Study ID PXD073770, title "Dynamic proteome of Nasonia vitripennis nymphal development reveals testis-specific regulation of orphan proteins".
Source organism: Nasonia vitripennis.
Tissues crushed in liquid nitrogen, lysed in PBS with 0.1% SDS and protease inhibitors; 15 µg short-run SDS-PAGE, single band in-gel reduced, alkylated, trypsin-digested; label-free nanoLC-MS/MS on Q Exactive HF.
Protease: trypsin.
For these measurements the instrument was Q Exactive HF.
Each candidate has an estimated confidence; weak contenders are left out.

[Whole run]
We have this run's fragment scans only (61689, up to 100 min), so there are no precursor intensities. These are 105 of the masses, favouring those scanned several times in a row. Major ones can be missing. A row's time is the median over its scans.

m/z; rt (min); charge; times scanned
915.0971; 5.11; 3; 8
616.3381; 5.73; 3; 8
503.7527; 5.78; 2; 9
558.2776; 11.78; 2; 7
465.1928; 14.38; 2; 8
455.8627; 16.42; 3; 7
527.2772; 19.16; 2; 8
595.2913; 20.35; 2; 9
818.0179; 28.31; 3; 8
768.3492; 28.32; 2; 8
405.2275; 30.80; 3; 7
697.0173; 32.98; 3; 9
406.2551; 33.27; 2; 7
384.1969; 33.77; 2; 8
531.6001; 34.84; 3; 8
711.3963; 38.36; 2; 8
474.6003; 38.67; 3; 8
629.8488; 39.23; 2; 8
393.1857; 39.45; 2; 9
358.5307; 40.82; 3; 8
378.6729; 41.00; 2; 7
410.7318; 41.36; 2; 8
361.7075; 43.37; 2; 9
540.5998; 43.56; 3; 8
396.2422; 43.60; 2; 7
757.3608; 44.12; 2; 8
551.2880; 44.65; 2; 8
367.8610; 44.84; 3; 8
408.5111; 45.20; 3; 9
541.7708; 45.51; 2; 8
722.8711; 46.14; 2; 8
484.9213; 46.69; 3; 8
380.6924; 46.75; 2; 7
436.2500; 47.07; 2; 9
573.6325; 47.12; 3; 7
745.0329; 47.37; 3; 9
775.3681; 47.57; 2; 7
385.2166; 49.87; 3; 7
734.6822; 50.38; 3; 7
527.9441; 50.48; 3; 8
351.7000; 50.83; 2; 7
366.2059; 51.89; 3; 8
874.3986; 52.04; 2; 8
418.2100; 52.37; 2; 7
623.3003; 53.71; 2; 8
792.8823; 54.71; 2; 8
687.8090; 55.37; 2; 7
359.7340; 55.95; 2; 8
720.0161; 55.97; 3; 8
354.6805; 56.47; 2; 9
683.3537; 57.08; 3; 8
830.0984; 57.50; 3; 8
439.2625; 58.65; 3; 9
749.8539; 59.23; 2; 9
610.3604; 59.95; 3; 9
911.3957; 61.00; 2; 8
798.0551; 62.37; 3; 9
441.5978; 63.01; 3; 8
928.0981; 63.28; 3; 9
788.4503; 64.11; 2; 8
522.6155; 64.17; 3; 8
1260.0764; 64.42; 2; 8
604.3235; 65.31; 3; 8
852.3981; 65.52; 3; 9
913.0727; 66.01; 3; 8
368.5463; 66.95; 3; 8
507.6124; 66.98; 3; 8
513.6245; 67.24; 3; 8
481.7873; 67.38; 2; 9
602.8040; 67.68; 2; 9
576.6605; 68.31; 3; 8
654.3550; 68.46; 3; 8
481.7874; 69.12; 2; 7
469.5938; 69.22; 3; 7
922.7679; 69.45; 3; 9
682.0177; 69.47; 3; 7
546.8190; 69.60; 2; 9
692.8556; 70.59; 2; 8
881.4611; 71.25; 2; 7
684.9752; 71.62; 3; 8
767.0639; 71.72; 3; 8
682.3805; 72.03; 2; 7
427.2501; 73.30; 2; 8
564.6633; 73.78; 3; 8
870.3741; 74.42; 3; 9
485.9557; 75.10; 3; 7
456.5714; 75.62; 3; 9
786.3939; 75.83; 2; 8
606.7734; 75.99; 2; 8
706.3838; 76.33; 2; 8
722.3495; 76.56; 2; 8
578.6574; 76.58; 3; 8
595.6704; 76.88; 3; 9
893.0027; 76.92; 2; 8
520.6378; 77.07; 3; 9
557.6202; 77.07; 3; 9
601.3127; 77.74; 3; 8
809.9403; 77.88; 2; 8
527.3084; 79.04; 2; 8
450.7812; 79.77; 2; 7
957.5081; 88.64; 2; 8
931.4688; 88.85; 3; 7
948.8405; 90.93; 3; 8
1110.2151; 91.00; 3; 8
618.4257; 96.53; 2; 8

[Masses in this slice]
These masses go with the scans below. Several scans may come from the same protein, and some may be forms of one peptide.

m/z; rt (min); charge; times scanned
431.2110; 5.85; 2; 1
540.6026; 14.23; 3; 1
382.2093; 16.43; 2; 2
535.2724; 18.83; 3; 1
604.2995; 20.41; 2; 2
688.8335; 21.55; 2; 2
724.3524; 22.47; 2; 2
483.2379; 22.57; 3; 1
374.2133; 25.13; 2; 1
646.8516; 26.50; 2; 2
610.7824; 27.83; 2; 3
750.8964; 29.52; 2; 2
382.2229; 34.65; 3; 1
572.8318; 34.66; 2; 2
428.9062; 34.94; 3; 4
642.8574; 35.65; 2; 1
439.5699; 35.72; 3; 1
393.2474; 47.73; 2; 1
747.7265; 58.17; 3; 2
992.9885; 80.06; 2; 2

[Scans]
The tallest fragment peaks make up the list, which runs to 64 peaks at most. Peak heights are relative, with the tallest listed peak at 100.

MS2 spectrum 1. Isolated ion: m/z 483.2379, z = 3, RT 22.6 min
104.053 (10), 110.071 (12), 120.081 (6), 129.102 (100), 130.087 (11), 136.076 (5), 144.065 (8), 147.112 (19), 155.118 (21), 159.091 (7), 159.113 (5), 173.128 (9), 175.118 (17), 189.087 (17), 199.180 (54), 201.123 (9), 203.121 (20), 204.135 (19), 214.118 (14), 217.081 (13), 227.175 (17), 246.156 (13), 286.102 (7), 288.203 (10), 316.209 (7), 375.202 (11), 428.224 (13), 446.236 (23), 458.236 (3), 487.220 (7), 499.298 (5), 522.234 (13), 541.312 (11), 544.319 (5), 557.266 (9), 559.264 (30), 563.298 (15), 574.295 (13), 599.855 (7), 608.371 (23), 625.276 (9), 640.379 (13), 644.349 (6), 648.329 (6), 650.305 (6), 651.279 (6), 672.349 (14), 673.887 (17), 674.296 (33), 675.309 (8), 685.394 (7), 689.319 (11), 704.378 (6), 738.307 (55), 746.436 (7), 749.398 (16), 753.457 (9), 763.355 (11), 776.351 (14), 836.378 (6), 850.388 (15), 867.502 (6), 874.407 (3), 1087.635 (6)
Peak assignments: 104.053 imm. M, 175.118 y1, 246.156 y2, 375.202 y3, 428.224 b4, 446.236 y4, 557.266 y5-NH3, 559.264 b5, 574.295 y5, 672.349 b6, 689.319 y6, 776.351 y7, 874.407 b8
Leading candidate: ARAEMLSDQAEAR
Est. probability: 99%
Next best: none close

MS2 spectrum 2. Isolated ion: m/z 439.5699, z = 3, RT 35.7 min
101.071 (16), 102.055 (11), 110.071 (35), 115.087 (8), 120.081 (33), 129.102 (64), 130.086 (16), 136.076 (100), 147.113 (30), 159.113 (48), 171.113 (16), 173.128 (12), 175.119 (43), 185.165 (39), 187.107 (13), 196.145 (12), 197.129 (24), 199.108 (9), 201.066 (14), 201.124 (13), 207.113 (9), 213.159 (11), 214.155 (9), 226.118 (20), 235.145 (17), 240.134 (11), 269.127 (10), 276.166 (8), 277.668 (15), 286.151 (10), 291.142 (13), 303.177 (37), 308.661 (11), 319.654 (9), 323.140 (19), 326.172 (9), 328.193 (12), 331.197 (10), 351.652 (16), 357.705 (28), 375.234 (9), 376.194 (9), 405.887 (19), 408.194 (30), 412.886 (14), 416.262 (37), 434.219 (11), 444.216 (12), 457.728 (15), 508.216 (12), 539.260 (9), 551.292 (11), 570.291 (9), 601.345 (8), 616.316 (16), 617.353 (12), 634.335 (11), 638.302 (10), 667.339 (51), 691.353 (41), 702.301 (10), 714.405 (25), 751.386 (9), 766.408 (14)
Peak assignments: 101.071 imm. Q, 171.113 a2, 175.119 y1, 199.108 b2, 286.151 y2-NH3, 303.177 y2, 405.887 y9(3+), 416.262 y3, 551.292 y8-NH3(2+), 570.291 b5, 616.316 y4-H2O, 634.335 y4
Leading candidate: TPQKDLW[+31.9898]IQR
Est. probability: 40%
Next best: none close

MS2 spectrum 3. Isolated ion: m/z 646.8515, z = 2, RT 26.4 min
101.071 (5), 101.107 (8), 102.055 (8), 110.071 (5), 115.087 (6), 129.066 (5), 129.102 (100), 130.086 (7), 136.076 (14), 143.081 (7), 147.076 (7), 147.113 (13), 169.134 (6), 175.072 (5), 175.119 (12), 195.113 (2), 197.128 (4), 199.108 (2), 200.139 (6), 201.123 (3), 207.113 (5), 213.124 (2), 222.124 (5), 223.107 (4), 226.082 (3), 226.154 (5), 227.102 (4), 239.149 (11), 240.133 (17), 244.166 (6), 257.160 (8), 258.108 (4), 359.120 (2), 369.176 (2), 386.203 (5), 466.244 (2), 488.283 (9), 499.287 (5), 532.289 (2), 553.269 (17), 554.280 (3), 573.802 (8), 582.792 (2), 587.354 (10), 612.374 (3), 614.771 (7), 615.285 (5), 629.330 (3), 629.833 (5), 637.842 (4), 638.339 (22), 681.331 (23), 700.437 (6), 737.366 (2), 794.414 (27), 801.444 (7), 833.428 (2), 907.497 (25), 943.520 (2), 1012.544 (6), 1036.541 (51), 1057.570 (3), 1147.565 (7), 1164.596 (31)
Peak assignments: 101.071 imm. Q, 101.107 a1, 102.055 imm. E, 136.076 imm. Y, 175.119 y1, 239.149 b2-H2O, 240.133 b2-NH3, 257.160 b2, 258.108 internal QE, 369.176 b3-NH3, 386.203 b3, 466.244 y3, 499.287 b4, 553.269 y4, 573.802 y9-H2O(2+), 612.374 b5, 637.842 precursor-H2O(2+), 638.339 precursor-NH3(2+), 681.331 y5, 794.414 y6, 907.497 y7, 1036.541 y8, 1147.565 y9-NH3, 1164.596 y9
Leading candidate: KQELLQSYQR
Est. probability: 99%
Next best: none close

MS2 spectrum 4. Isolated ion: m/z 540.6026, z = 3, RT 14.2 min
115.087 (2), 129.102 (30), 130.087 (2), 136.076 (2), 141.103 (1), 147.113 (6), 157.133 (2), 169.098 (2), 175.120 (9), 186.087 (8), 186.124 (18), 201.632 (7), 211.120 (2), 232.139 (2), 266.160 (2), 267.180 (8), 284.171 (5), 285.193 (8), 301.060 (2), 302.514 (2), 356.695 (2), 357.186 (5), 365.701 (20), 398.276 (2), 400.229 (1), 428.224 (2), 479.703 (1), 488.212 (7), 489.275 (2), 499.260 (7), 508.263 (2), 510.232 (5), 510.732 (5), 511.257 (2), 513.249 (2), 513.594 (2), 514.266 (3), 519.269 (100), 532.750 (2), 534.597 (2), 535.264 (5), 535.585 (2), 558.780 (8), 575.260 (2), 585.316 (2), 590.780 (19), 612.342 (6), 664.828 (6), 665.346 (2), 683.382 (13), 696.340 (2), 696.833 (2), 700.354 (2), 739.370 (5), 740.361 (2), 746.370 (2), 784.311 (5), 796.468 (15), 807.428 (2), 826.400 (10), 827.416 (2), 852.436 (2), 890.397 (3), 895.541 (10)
Peak assignments: 175.120 y1, 201.632 y3(2+), 211.120 b2-NH3, 356.695 y6-H2O(2+), 357.186 y6-NH3(2+), 365.701 y6(2+), 400.229 a4, 428.224 b4, 514.266 y4-NH3, 519.269 precursor-CH4SO(3+), 534.597 precursor-H2O(3+), 575.260 b5, 585.316 y5-NH3, 664.828 y12-CH4SO(2+), 696.833 y12(2+), 826.400 b8-CH4SO, 827.416 y7-H2O, 890.397 b8
Leading candidate: ARAEM[+15.9949]LSDQAEARR
Est. probability: 90%
Next best: none close

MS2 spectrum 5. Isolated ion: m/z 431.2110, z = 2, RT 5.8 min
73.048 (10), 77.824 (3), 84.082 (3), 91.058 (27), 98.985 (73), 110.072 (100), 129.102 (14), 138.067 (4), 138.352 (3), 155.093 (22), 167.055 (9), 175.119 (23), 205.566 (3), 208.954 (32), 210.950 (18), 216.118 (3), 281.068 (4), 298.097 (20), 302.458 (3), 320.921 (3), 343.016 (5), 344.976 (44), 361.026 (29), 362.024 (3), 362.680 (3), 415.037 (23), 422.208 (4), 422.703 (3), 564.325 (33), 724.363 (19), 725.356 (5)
Peak assignments: 84.082 imm. K-NH3, 110.072 imm. H, 175.119 y1, 298.097 b2, 362.680 y6(2+), 422.208 precursor-H2O(2+), 422.703 precursor-NH3(2+), 564.325 y5, 724.363 y6
Leading candidate: HC[+57.0215]GFGKR
Est. probability: 95%
Next best: none close

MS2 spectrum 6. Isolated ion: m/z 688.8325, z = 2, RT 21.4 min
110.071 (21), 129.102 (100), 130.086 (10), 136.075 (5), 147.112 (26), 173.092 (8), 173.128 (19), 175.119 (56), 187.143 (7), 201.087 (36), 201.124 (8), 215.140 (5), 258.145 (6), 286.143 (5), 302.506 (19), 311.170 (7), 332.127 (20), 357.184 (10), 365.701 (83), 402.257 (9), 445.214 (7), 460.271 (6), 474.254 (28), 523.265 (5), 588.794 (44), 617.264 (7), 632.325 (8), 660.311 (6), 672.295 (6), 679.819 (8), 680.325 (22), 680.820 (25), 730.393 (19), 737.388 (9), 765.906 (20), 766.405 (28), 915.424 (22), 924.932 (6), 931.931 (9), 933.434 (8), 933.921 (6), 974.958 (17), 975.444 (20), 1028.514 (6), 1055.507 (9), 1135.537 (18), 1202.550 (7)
Compared with scan 4, this peptide measures about 243.14 Da lighter. Recurring here: that scan's y1 and y6(2+). Moved by the same mass: that scan's b5 to 332.127 (b3 here).
Peak assignments: 173.092 a2, 173.128 internal LS-CO, 175.119 y1, 201.087 b2, 201.124 internal LS, 332.127 b3, 357.184 y6-NH3(2+), 365.701 y6(2+), 402.257 y3, 445.214 b4, 588.794 y10(2+), 679.819 precursor-H2O(2+), 680.325 precursor-NH3(2+), 680.820 precursor-NH3(2+) 13C, 730.393 y6, 915.424 y8-NH3, 1028.514 y9-NH3, 1202.550 b11
Leading candidate: AEMLSDQAEARR
Est. probability: 99%
Next best: none close

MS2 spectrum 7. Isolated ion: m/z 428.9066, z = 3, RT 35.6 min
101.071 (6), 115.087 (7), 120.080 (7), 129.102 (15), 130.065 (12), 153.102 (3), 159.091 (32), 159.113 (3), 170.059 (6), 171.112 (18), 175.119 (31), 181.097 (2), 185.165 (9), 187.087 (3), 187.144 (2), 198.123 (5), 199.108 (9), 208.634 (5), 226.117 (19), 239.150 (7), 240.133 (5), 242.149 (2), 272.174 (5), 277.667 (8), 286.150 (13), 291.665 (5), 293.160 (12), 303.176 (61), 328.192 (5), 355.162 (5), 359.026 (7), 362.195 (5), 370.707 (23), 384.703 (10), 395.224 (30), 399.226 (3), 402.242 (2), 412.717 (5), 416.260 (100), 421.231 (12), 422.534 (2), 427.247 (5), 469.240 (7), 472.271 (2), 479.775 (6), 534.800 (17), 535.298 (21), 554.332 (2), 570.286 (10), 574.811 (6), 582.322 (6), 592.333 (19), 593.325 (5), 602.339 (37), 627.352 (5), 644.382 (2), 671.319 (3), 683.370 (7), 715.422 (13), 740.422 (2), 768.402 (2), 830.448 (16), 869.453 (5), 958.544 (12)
Peak assignments: 101.071 imm. Q, 159.091 imm. W, 171.112 a2, 175.119 y1, 181.097 b2-H2O, 198.123 internal PQ-CO, 199.108 b2, 208.634 y3(2+), 226.117 internal PQ, 242.149 internal IQ, 286.150 y2-NH3, 293.160 y4-NH3(2+), 303.176 y2, 395.224 y9(3+), 416.260 y3, 469.240 internal PQKD, 479.775 y7(2+), 534.800 y8-H2O(2+), 535.298 y8-H2O(2+) 13C, 570.286 b5, 582.322 internal PQKDL, 592.333 y9(2+), 602.339 y4, 683.370 b6, 715.422 y5, 768.402 internal PQKDLW, 830.448 y6, 869.453 b7, 958.544 y7
Leading candidate: TPQKDLWIQR
Est. probability: 99%
Next best: none close

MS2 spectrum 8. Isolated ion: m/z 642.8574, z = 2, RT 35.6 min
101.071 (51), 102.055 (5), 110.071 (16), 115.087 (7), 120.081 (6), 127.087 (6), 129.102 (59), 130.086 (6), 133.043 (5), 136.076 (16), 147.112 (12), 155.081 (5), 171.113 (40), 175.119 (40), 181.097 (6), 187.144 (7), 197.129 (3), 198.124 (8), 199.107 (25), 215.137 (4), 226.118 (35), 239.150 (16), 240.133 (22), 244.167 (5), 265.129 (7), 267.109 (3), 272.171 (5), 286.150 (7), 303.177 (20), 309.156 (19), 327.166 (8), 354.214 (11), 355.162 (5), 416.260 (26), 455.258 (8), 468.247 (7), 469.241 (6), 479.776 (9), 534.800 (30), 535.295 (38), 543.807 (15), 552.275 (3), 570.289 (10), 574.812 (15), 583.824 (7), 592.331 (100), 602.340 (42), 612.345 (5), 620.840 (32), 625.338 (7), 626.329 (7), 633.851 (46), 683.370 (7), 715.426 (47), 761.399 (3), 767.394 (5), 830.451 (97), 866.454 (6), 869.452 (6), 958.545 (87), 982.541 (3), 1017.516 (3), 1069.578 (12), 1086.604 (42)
Same neutral mass as scan 7, in a different charge state and at about the same time. The peaks in common include scan 7's y2, y3, y4, y5, y6, y7, y7(2+) and y9(2+).
Peak assignments: 101.071 imm. Q, 171.113 a2, 175.119 y1, 181.097 b2-H2O, 198.124 internal PQ-CO, 199.107 b2, 226.118 internal PQ, 286.150 y2-NH3, 303.177 y2, 309.156 b3-H2O, 327.166 b3, 354.214 internal PQK, 416.260 y3, 455.258 b4, 469.241 internal PQKD, 479.776 y7(2+), 534.800 y8-H2O(2+), 535.295 y8-NH3(2+), 543.807 y8(2+), 552.275 b5-H2O, 570.289 b5, 583.824 y9-NH3(2+), 592.331 y9(2+), 602.340 y4, 633.851 precursor-H2O(2+), 683.370 b6, 715.426 y5, 830.451 y6, 869.452 b7, 958.545 y7, 982.541 b8, 1069.578 y8-NH3, 1086.604 y8
Leading candidate: TPQKDLWIQR
Est. probability: 99%
Next best: none close

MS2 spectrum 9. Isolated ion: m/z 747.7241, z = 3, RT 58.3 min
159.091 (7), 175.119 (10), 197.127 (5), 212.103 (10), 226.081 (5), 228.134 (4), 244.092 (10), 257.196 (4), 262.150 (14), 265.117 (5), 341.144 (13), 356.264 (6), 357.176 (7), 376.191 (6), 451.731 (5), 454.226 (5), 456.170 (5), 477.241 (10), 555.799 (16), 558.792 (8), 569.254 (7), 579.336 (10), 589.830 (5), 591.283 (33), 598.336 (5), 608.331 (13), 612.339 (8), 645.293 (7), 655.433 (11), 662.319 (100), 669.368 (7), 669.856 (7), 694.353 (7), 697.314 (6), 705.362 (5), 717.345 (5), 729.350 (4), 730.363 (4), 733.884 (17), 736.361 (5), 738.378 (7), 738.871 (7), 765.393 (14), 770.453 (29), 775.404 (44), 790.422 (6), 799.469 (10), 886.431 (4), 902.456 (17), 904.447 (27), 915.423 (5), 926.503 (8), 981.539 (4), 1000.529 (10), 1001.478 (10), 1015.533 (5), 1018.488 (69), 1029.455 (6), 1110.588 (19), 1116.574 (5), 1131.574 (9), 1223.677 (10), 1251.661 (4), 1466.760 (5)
Peak assignments: 159.091 imm. W, 175.119 y1, 212.103 internal PN, 226.081 internal NE-H2O, 228.134 internal IN, 244.092 internal NE, 257.196 b2, 262.150 y2, 341.144 internal PNE, 356.264 b3, 357.176 internal NEI, 376.191 y3, 454.226 internal PNEI, 456.170 internal DPNE, 477.241 y4, 555.799 b9(2+), 591.283 y5, 612.339 b10(2+), 645.293 y6-NH3, 655.433 b5, 662.319 y6, 669.368 b11(2+), 697.314 internal PNEINE, 733.884 b12(2+), 736.361 y13(2+), 770.453 b6, 775.404 y7, 790.422 b13(2+), 886.431 y8-H2O, 904.447 y8, 981.539 b8, 1018.488 y9, 1110.588 b9, 1131.574 y10, 1223.677 b10, 1466.760 b12
Leading candidate: KKVWLDPNEINEIANTNSR
Est. probability: 99%
Next best: none close

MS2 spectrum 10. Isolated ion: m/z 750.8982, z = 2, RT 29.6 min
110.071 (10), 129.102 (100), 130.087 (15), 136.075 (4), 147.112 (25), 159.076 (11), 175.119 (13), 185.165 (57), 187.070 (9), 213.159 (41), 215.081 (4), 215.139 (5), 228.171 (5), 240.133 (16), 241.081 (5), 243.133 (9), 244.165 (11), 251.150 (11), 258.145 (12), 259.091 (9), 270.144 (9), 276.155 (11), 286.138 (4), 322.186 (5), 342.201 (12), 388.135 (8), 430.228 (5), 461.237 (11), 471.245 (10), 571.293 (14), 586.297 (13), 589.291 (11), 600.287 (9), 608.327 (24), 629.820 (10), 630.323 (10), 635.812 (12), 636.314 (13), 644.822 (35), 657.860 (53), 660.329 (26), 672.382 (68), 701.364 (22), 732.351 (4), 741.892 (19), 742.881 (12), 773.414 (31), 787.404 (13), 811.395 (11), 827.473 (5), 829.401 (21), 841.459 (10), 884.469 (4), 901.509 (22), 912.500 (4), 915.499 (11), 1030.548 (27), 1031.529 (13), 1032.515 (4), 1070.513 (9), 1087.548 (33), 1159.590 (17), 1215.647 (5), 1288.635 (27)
Peak assignments: 129.102 y1-H2O, 130.087 y1-NH3, 147.112 y1, 185.165 a2, 213.159 b2, 215.139 internal LE-CO, 241.081 internal EE-H2O, 243.133 internal LE, 258.145 y2-H2O, 259.091 internal EE, 276.155 y2, 342.201 b3, 388.135 internal EEE, 461.237 y4, 471.245 b4, 589.291 y5, 600.287 b5, 635.812 y11-H2O(2+), 636.314 y11-NH3(2+), 644.822 y11(2+), 660.329 y6, 701.364 y12(2+), 741.892 precursor-H2O(2+), 773.414 y7, 841.459 b7, 901.509 y8, 912.500 b8, 1030.548 y9, 1159.590 y10, 1288.635 y11
Leading candidate: VLEEEKLAQNAEK
Est. probability: 99%
Next best: none close
Apparently also in the isolation window: ADVKGDKDPTLWR, charge 2, m/z 750.89; its peaks: 175.119 y1, 187.070 b2, 286.138 b3, 672.382 y5, 787.404 y6, 829.401 b8, 915.499 y7, 1087.548 y9, 1215.647 y10

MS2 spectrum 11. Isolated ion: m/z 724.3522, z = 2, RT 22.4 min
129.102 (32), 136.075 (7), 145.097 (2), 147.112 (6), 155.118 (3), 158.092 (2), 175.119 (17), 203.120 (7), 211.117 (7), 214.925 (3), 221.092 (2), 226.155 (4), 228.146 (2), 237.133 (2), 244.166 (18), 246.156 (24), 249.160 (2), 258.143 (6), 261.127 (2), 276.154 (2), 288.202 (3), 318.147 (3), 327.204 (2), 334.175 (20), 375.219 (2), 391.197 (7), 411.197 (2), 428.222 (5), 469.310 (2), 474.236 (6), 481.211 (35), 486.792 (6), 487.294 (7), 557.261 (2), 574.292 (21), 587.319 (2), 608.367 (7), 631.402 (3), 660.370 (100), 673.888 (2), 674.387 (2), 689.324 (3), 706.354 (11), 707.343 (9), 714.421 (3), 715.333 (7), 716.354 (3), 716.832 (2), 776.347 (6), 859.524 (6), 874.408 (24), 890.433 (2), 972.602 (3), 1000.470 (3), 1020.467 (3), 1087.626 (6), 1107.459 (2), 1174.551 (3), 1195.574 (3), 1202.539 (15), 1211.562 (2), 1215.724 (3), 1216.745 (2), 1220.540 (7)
Same neutral mass as scan 1, at another charge and at about the same time. Shared peaks include scan 1's b4, b8, y1, y2, y5, y6 and y7.
Peak assignments: 158.092 y1-NH3, 175.119 y1, 211.117 b2-NH3, 228.146 b2, 246.156 y2, 411.197 b4-NH3, 428.222 b4, 557.261 y5-NH3, 574.292 y5, 689.324 y6, 715.333 precursor-H2O(2+), 776.347 y7, 874.408 b8, 1020.467 y9, 1174.551 a11, 1202.539 b11, 1220.540 y11
Leading candidate: ARAEMLSDQAEAR
Est. probability: 99%
Next best: none close

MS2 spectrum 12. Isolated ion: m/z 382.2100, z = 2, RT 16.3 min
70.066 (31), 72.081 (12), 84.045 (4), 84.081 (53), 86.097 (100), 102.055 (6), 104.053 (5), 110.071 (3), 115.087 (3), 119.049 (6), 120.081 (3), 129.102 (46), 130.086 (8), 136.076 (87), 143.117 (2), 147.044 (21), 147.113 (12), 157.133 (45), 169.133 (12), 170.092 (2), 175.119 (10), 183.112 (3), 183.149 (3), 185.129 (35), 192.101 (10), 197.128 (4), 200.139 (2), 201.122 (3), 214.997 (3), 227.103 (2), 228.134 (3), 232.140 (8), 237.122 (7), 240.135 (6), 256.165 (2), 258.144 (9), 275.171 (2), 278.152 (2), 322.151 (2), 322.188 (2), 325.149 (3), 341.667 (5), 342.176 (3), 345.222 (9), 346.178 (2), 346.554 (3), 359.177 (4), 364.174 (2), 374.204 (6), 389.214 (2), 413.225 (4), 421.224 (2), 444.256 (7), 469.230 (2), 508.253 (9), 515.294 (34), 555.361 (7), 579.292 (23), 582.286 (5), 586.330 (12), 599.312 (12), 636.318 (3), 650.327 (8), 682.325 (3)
Peak assignments: 72.081 imm. V, 86.097 imm. L/I, 104.053 imm. M, 157.133 a2, 175.119 y1, 185.129 b2, 240.135 internal ASV-H2O, 256.165 b3, 258.144 internal ASV, 322.151 y2, 421.224 y3, 444.256 y4-CH4SO, 508.253 y4, 515.294 y5-CH4SO, 579.292 y5, 586.330 y6-CH4SO, 650.327 y6
Leading candidate: LAASVM[+15.9949]R
Est. probability: 99%
Next best: none close

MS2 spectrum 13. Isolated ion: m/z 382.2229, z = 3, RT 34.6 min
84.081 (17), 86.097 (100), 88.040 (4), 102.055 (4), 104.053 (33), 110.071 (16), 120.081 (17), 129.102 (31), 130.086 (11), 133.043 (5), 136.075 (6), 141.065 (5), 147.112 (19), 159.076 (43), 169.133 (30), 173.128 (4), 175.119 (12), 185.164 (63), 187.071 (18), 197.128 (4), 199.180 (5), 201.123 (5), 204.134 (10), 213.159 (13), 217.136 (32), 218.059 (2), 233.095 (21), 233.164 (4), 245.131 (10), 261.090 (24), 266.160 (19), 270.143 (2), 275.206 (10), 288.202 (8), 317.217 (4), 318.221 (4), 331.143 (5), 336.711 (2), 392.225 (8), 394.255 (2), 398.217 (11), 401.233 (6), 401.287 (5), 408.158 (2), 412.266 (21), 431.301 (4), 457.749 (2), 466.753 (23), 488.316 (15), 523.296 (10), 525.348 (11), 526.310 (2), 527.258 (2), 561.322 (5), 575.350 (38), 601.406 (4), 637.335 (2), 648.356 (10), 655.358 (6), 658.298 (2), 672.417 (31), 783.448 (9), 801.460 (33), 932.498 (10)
Peak assignments: 84.081 imm. K-NH3, 86.097 imm. L/I, 102.055 imm. E, 104.053 imm. M, 110.071 imm. H, 120.081 imm. F, 129.102 y1-H2O, 130.086 y1-NH3, 147.112 y1, 185.164 a2, 213.159 b2, 217.136 internal LM-CO, 233.095 internal ME-CO, 245.131 internal LM, 261.090 internal ME, 266.160 internal HK, 275.206 y2, 336.711 y5(2+), 392.225 y6-H2O(2+), 394.255 y3-H2O, 398.217 internal FIH, 401.233 y6(2+), 408.158 internal MEF, 412.266 y3, 457.749 y7-H2O(2+), 466.753 y7(2+), 523.296 y8(2+), 525.348 y4, 526.310 internal FIHK, 527.258 internal EFIH, 672.417 y5, 783.448 y6-H2O, 801.460 y6, 932.498 y7
Leading candidate: VLMEFIHKK
Est. probability: 99%
Next best: none close

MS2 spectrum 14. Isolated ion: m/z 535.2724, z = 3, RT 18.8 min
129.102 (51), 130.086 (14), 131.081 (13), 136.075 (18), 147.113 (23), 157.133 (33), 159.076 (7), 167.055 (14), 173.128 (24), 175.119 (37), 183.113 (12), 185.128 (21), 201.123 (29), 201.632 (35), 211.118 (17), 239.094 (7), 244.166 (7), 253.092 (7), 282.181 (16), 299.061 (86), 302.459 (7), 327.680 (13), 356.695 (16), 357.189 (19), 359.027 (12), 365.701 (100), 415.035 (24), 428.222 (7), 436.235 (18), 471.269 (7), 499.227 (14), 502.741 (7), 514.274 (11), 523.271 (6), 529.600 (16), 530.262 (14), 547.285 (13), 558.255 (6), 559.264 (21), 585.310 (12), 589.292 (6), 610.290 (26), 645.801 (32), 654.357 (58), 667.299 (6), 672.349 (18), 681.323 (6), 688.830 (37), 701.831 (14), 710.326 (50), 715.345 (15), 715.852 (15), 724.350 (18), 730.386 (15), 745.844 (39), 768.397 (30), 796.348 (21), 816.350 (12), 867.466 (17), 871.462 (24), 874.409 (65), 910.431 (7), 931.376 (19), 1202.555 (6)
Compared with scan 4, the neutral mass is about 15.99 Da lighter. The peaks in common include scan 4's b4, y1, y3(2+) and y6(2+). Moved by the same mass, divided by the ion's charge: that scan's b5 to 559.264, b8 to 874.409, y12(2+) to 688.830.
Peak assignments: 175.119 y1, 201.632 y3(2+), 211.118 b2-NH3, 356.695 y6-H2O(2+), 357.189 y6-NH3(2+), 365.701 y6(2+), 428.222 b4, 514.274 y4-NH3, 523.271 y9(2+), 559.264 b5, 585.310 y5-NH3, 672.349 b6, 688.830 y12(2+), 715.345 b13(2+), 715.852 b13(2+) 13C, 874.409 b8, 1202.555 b11
Leading candidate: ARAEMLSDQAEARR
Est. probability: 99%
Next best: none close

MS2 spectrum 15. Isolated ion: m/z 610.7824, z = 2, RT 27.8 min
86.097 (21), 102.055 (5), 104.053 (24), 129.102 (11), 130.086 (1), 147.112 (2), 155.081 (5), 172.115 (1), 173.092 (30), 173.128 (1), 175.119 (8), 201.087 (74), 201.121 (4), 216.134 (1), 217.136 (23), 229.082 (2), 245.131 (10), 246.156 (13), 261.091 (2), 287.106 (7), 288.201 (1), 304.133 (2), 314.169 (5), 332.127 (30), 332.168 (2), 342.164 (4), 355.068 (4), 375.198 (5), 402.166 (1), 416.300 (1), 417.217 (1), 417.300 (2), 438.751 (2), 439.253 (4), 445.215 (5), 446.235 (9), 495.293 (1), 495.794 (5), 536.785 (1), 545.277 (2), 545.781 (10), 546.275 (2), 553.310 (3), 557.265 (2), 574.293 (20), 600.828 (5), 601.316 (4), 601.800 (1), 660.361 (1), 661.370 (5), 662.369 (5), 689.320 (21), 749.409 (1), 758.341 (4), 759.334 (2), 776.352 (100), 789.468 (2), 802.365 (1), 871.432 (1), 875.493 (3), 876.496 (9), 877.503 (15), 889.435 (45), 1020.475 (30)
Against scan 6, the neutral mass is about 156.10 Da lighter. Shared peaks include that scan's b2, b3, b4 and y1. Shifted by that mass: that scan's y3 to 246.156 (y2 here), y6 to 574.293 (y5 here).
Peak assignments: 86.097 imm. L/I, 102.055 imm. E, 104.053 imm. M, 173.092 a2, 173.128 internal LS-CO, 175.119 y1, 201.087 b2, 201.121 internal LS, 217.136 internal ML-CO, 245.131 internal ML, 246.156 y2, 261.091 internal EM, 304.133 a3, 332.127 b3, 375.198 y3, 417.217 a4, 445.215 b4, 446.235 y4, 557.265 y5-NH3, 574.293 y5, 689.320 y6, 758.341 y7-H2O, 776.352 y7, 871.432 y8-H2O, 889.435 y8, 1020.475 y9
Leading candidate: AEMLSDQAEAR
Est. probability: 99%
Next best: none close

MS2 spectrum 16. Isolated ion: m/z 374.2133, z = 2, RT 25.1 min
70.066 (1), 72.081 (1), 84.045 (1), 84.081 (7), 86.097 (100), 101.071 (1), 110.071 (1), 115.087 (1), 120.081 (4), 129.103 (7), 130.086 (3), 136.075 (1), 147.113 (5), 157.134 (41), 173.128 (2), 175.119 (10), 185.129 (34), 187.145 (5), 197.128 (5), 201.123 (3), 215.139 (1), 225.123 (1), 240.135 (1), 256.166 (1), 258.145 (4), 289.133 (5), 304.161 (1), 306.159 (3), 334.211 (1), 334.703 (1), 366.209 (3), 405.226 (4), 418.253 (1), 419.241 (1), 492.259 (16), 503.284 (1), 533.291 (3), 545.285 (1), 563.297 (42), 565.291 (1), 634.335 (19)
Against scan 12, the neutral mass is about 15.99 Da lighter. The peaks in common include scan 12's b2, b3 and y1. Moved by the same mass: that scan's y2 to 306.159, y3 to 405.226, y4 to 492.259, y5 to 563.297, y6 to 634.335.
Peak assignments: 72.081 imm. V, 86.097 imm. L/I, 157.134 a2, 175.119 y1, 185.129 b2, 240.135 internal ASV-H2O, 256.166 b3, 258.145 internal ASV, 289.133 y2-NH3, 306.159 y2, 405.226 y3, 492.259 y4, 545.285 y5-H2O, 563.297 y5, 634.335 y6
Leading candidate: LAASVMR
Est. probability: 99%
Next best: none close

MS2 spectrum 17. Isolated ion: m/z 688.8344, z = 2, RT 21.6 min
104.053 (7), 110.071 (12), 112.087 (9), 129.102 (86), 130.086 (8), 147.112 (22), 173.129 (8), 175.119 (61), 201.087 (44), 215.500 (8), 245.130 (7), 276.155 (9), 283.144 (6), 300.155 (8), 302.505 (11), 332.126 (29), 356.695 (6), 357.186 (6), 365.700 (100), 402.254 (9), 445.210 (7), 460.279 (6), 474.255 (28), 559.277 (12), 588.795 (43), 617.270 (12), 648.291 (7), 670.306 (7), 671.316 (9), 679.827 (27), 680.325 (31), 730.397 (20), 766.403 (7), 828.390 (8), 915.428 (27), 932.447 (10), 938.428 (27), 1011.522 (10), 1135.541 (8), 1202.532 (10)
Same precursor as scan 6 and at about the same time. The peaks in common include that scan's b3, b4, b11, y1, y3, y6, y6(2+) and y10(2+).
Peak assignments: 104.053 imm. M, 112.087 imm. R-NH3, 175.119 y1, 201.087 b2, 245.130 internal ML, 332.126 b3, 356.695 y6-H2O(2+), 357.186 y6-NH3(2+), 365.700 y6(2+), 402.254 y3, 445.210 b4, 588.795 y10(2+), 679.827 precursor-H2O(2+), 680.325 precursor-NH3(2+), 730.397 y6, 828.390 y7-NH3, 915.428 y8-NH3, 932.447 y8, 1202.532 b11
Leading candidate: AEMLSDQAEARR
Est. probability: 99%
Next best: none close

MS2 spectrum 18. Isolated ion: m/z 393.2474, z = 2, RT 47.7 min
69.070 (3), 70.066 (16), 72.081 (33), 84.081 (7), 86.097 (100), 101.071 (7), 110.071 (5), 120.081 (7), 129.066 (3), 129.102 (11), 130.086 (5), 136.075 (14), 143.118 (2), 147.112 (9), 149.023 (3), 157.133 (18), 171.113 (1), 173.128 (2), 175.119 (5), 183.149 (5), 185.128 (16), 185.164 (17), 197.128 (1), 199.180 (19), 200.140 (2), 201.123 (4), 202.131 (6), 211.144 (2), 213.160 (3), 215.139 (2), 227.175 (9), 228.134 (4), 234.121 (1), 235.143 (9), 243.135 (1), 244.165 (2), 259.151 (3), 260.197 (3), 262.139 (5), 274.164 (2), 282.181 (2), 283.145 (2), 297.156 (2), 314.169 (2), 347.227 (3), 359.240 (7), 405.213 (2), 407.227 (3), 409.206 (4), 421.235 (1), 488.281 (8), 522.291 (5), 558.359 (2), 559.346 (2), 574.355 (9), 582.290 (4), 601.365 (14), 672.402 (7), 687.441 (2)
Peak assignments: 86.097 imm. L/I, 157.133 a2, 175.119 y1, 185.128 b2, 314.169 internal ALE, 359.240 y3, 488.281 y4, 601.365 y5, 672.402 y6
Leading candidate: IALEALR
Est. probability: 95%
Next best: none close

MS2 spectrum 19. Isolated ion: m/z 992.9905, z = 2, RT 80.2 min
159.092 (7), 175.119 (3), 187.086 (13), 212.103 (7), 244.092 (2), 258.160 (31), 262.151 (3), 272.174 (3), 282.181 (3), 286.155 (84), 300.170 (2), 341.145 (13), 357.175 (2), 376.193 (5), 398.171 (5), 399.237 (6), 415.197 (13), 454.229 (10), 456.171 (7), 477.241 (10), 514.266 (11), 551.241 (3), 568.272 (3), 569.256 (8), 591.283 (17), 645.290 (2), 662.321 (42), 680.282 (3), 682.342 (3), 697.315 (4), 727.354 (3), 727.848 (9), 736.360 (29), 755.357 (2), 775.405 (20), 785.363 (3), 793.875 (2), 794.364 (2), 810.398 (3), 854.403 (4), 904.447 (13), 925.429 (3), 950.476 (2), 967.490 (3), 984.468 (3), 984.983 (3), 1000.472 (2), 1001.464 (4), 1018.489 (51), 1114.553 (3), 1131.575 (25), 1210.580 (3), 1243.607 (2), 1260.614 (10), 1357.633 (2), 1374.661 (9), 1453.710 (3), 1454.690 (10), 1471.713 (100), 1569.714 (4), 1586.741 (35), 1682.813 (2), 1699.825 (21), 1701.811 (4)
Against scan 9, this peptide measures about 256.18 Da lighter. Shared peaks include that scan's y4, y5, y6, y7, y8, y9, y10 and y13(2+). Moved by the same mass: that scan's b6 to 514.266 (b4 here), b9 to 854.403 (b7 here), b10 to 967.490 (b8 here), b12 to 1210.580 (b10 here).
Peak assignments: 159.092 imm. W, 175.119 y1, 212.103 internal PN, 244.092 internal NE, 258.160 a2, 262.151 y2, 272.174 internal WL-CO, 286.155 b2, 300.170 internal WL, 341.145 internal PNE, 357.175 internal NEI, 376.193 y3, 399.237 b3, 415.197 internal WLD, 454.229 internal PNEI, 456.171 internal DPNE, 477.241 y4, 514.266 b4, 568.272 internal PNEIN, 591.283 y5, 645.290 y6-NH3, 662.321 y6, 697.315 internal PNEINE, 727.354 y13-H2O(2+), 727.848 y13-NH3(2+), 736.360 y13(2+), 775.405 y7, 785.363 y14-NH3(2+), 793.875 y14(2+), 854.403 b7, 904.447 y8, 967.490 b8, 984.468 precursor-NH3(2+), 1000.472 y9-H2O, 1001.464 y9-NH3, 1018.489 y9, 1114.553 y10-NH3, 1131.575 y10, 1210.580 b10, 1260.614 y11, 1357.633 y12-NH3, 1374.661 y12, 1453.710 y13-H2O, 1454.690 y13-NH3, 1471.713 y13, 1569.714 y14-NH3, 1586.741 y14, 1699.825 y15
Leading candidate: VWLDPNEINEIANTNSR
Est. probability: 99%
Next best: none close

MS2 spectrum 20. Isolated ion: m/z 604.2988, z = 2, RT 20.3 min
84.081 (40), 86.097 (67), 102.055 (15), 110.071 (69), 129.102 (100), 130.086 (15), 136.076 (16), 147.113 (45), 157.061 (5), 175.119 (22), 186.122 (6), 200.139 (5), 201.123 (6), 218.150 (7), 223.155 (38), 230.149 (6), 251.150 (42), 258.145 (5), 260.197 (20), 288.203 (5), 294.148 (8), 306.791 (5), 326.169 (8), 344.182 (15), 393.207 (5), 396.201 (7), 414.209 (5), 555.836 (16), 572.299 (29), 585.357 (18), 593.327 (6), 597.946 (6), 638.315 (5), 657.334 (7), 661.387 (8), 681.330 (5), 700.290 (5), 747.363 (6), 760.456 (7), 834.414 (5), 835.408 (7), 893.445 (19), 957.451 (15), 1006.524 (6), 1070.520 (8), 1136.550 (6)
Peak assignments: 84.081 imm. K-NH3, 86.097 imm. L/I, 110.071 imm. H, 129.102 y1-H2O, 130.086 y1-NH3, 136.076 imm. Y, 147.113 y1, 201.123 internal SL, 223.155 a2, 230.149 y2-CH4SO, 251.150 b2, 294.148 y2, 396.201 b3-H2O, 414.209 b3, 572.299 precursor-CH4SO(2+), 593.327 y5-CH4SO, 638.315 b5, 657.334 y5, 893.445 y7-CH4SO, 957.451 y7, 1070.520 y8
Leading candidate: HLYHSLYM[+15.9949]K
Est. probability: 99%
Next best: none close

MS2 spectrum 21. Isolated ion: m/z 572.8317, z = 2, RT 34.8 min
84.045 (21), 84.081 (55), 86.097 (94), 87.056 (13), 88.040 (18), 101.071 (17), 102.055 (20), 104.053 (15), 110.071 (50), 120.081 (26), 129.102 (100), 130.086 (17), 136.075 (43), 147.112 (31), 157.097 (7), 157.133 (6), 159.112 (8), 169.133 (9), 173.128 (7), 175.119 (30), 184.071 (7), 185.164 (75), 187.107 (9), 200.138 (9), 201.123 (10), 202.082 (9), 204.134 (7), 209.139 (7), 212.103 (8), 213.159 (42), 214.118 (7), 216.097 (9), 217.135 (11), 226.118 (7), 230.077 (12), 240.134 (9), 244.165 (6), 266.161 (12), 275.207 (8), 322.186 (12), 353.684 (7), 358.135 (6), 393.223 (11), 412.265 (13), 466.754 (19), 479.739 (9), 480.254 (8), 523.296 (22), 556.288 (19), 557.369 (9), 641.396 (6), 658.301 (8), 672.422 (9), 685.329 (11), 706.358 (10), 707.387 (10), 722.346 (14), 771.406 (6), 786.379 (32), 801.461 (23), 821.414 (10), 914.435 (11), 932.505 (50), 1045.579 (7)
Same neutral mass as scan 13, at another charge and at about the same time. Recurring here: that scan's y1, y2, y3, y5, y6, y7, y7(2+) and y8(2+).
Peak assignments: 84.045 imm. E-H2O, 84.081 imm. K-NH3, 86.097 imm. L/I, 102.055 imm. E, 104.053 imm. M, 110.071 imm. H, 120.081 imm. F, 129.102 y1-H2O, 130.086 y1-NH3, 147.112 y1, 185.164 a2, 213.159 b2, 266.161 internal HK, 275.207 y2, 412.265 y3, 466.754 y7(2+), 523.296 y8(2+), 672.422 y5, 801.461 y6, 932.505 y7, 1045.579 y8
Leading candidate: VLMEFIHKK
Est. probability: 99%
Next best: none close
Apparently also in the isolation window: NDQTEYFAR, charge 2, m/z 572.26; its peaks: 175.119 y1, 230.077 b2, 358.135 b3, 393.223 y3, 556.288 y4, 685.329 y5, 786.379 y6, 914.435 y7

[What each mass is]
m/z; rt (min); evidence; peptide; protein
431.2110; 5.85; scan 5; HC[+57.0215]GFGKR; Ribosomal protein L19 (A0A7M7QWL6)
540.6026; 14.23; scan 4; ARAEM[+15.9949]LSDQAEARR; Ribosomal protein L19 (A0A7M7QWL6)
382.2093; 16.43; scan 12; LAASVM[+15.9949]R; Ribosomal protein L19 (A0A7M7QWL6)
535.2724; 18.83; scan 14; ARAEMLSDQAEARR; Ribosomal protein L19 (A0A7M7QWL6)
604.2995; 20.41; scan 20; HLYHSLYM[+15.9949]K; Ribosomal protein L19 (A0A7M7QWL6)
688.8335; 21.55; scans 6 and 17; AEMLSDQAEARR; Ribosomal protein L19 (A0A7M7QWL6)
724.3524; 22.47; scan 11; ARAEMLSDQAEAR; Ribosomal protein L19 (A0A7M7QWL6)
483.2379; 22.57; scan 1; ARAEMLSDQAEAR; Ribosomal protein L19 (A0A7M7QWL6)
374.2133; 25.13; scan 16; LAASVMR; Ribosomal protein L19 (A0A7M7QWL6)
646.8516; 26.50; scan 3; KQELLQSYQR; Ribosomal protein L19 (A0A7M7QWL6)
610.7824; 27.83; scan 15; AEMLSDQAEAR; Ribosomal protein L19 (A0A7M7QWL6)
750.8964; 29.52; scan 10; VLEEEKLAQNAEK; Ornithine aminotransferase (A0A7M7IW52)
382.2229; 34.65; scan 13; VLMEFIHKK; Ribosomal protein L19 (A0A7M7QWL6)
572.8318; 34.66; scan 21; VLMEFIHKK; Ribosomal protein L19 (A0A7M7QWL6)
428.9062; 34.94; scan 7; TPQKDLWIQR; Ribosomal protein L19 (A0A7M7QWL6)
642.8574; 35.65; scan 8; TPQKDLWIQR; Ribosomal protein L19 (A0A7M7QWL6)
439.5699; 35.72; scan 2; TPQKDLW[+31.9898]IQR (only a guess); Ribosomal protein L19 (A0A7M7QWL6), if the peptide is right
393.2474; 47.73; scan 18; IALEALR; Ornithine aminotransferase (A0A7M7IW52)
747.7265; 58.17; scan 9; KKVWLDPNEINEIANTNSR; Ribosomal protein L19 (A0A7M7QWL6)
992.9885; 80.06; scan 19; VWLDPNEINEIANTNSR; Ribosomal protein L19 (A0A7M7QWL6)

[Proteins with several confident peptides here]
- Scans 1, 3, 4, 5, 6, 7, 8, 9, 11, 12, 13, 14, 15, 16, 17, 19, 20 and 21: 12 peptides of Ribosomal protein L19 (100122206, A0A7M7QWL6). These scans cover residues 10-16, 20-38, 75-81, 89-98, 118-126, 137-145, 150-163 and 181-190 of its 200 residues. Scan 2 may belong here too.
- Scans 10 and 18: 2 peptides of Ornithine aminotransferase (A0A7M7IW52). These scans cover residues 331-350 of its 438 residues.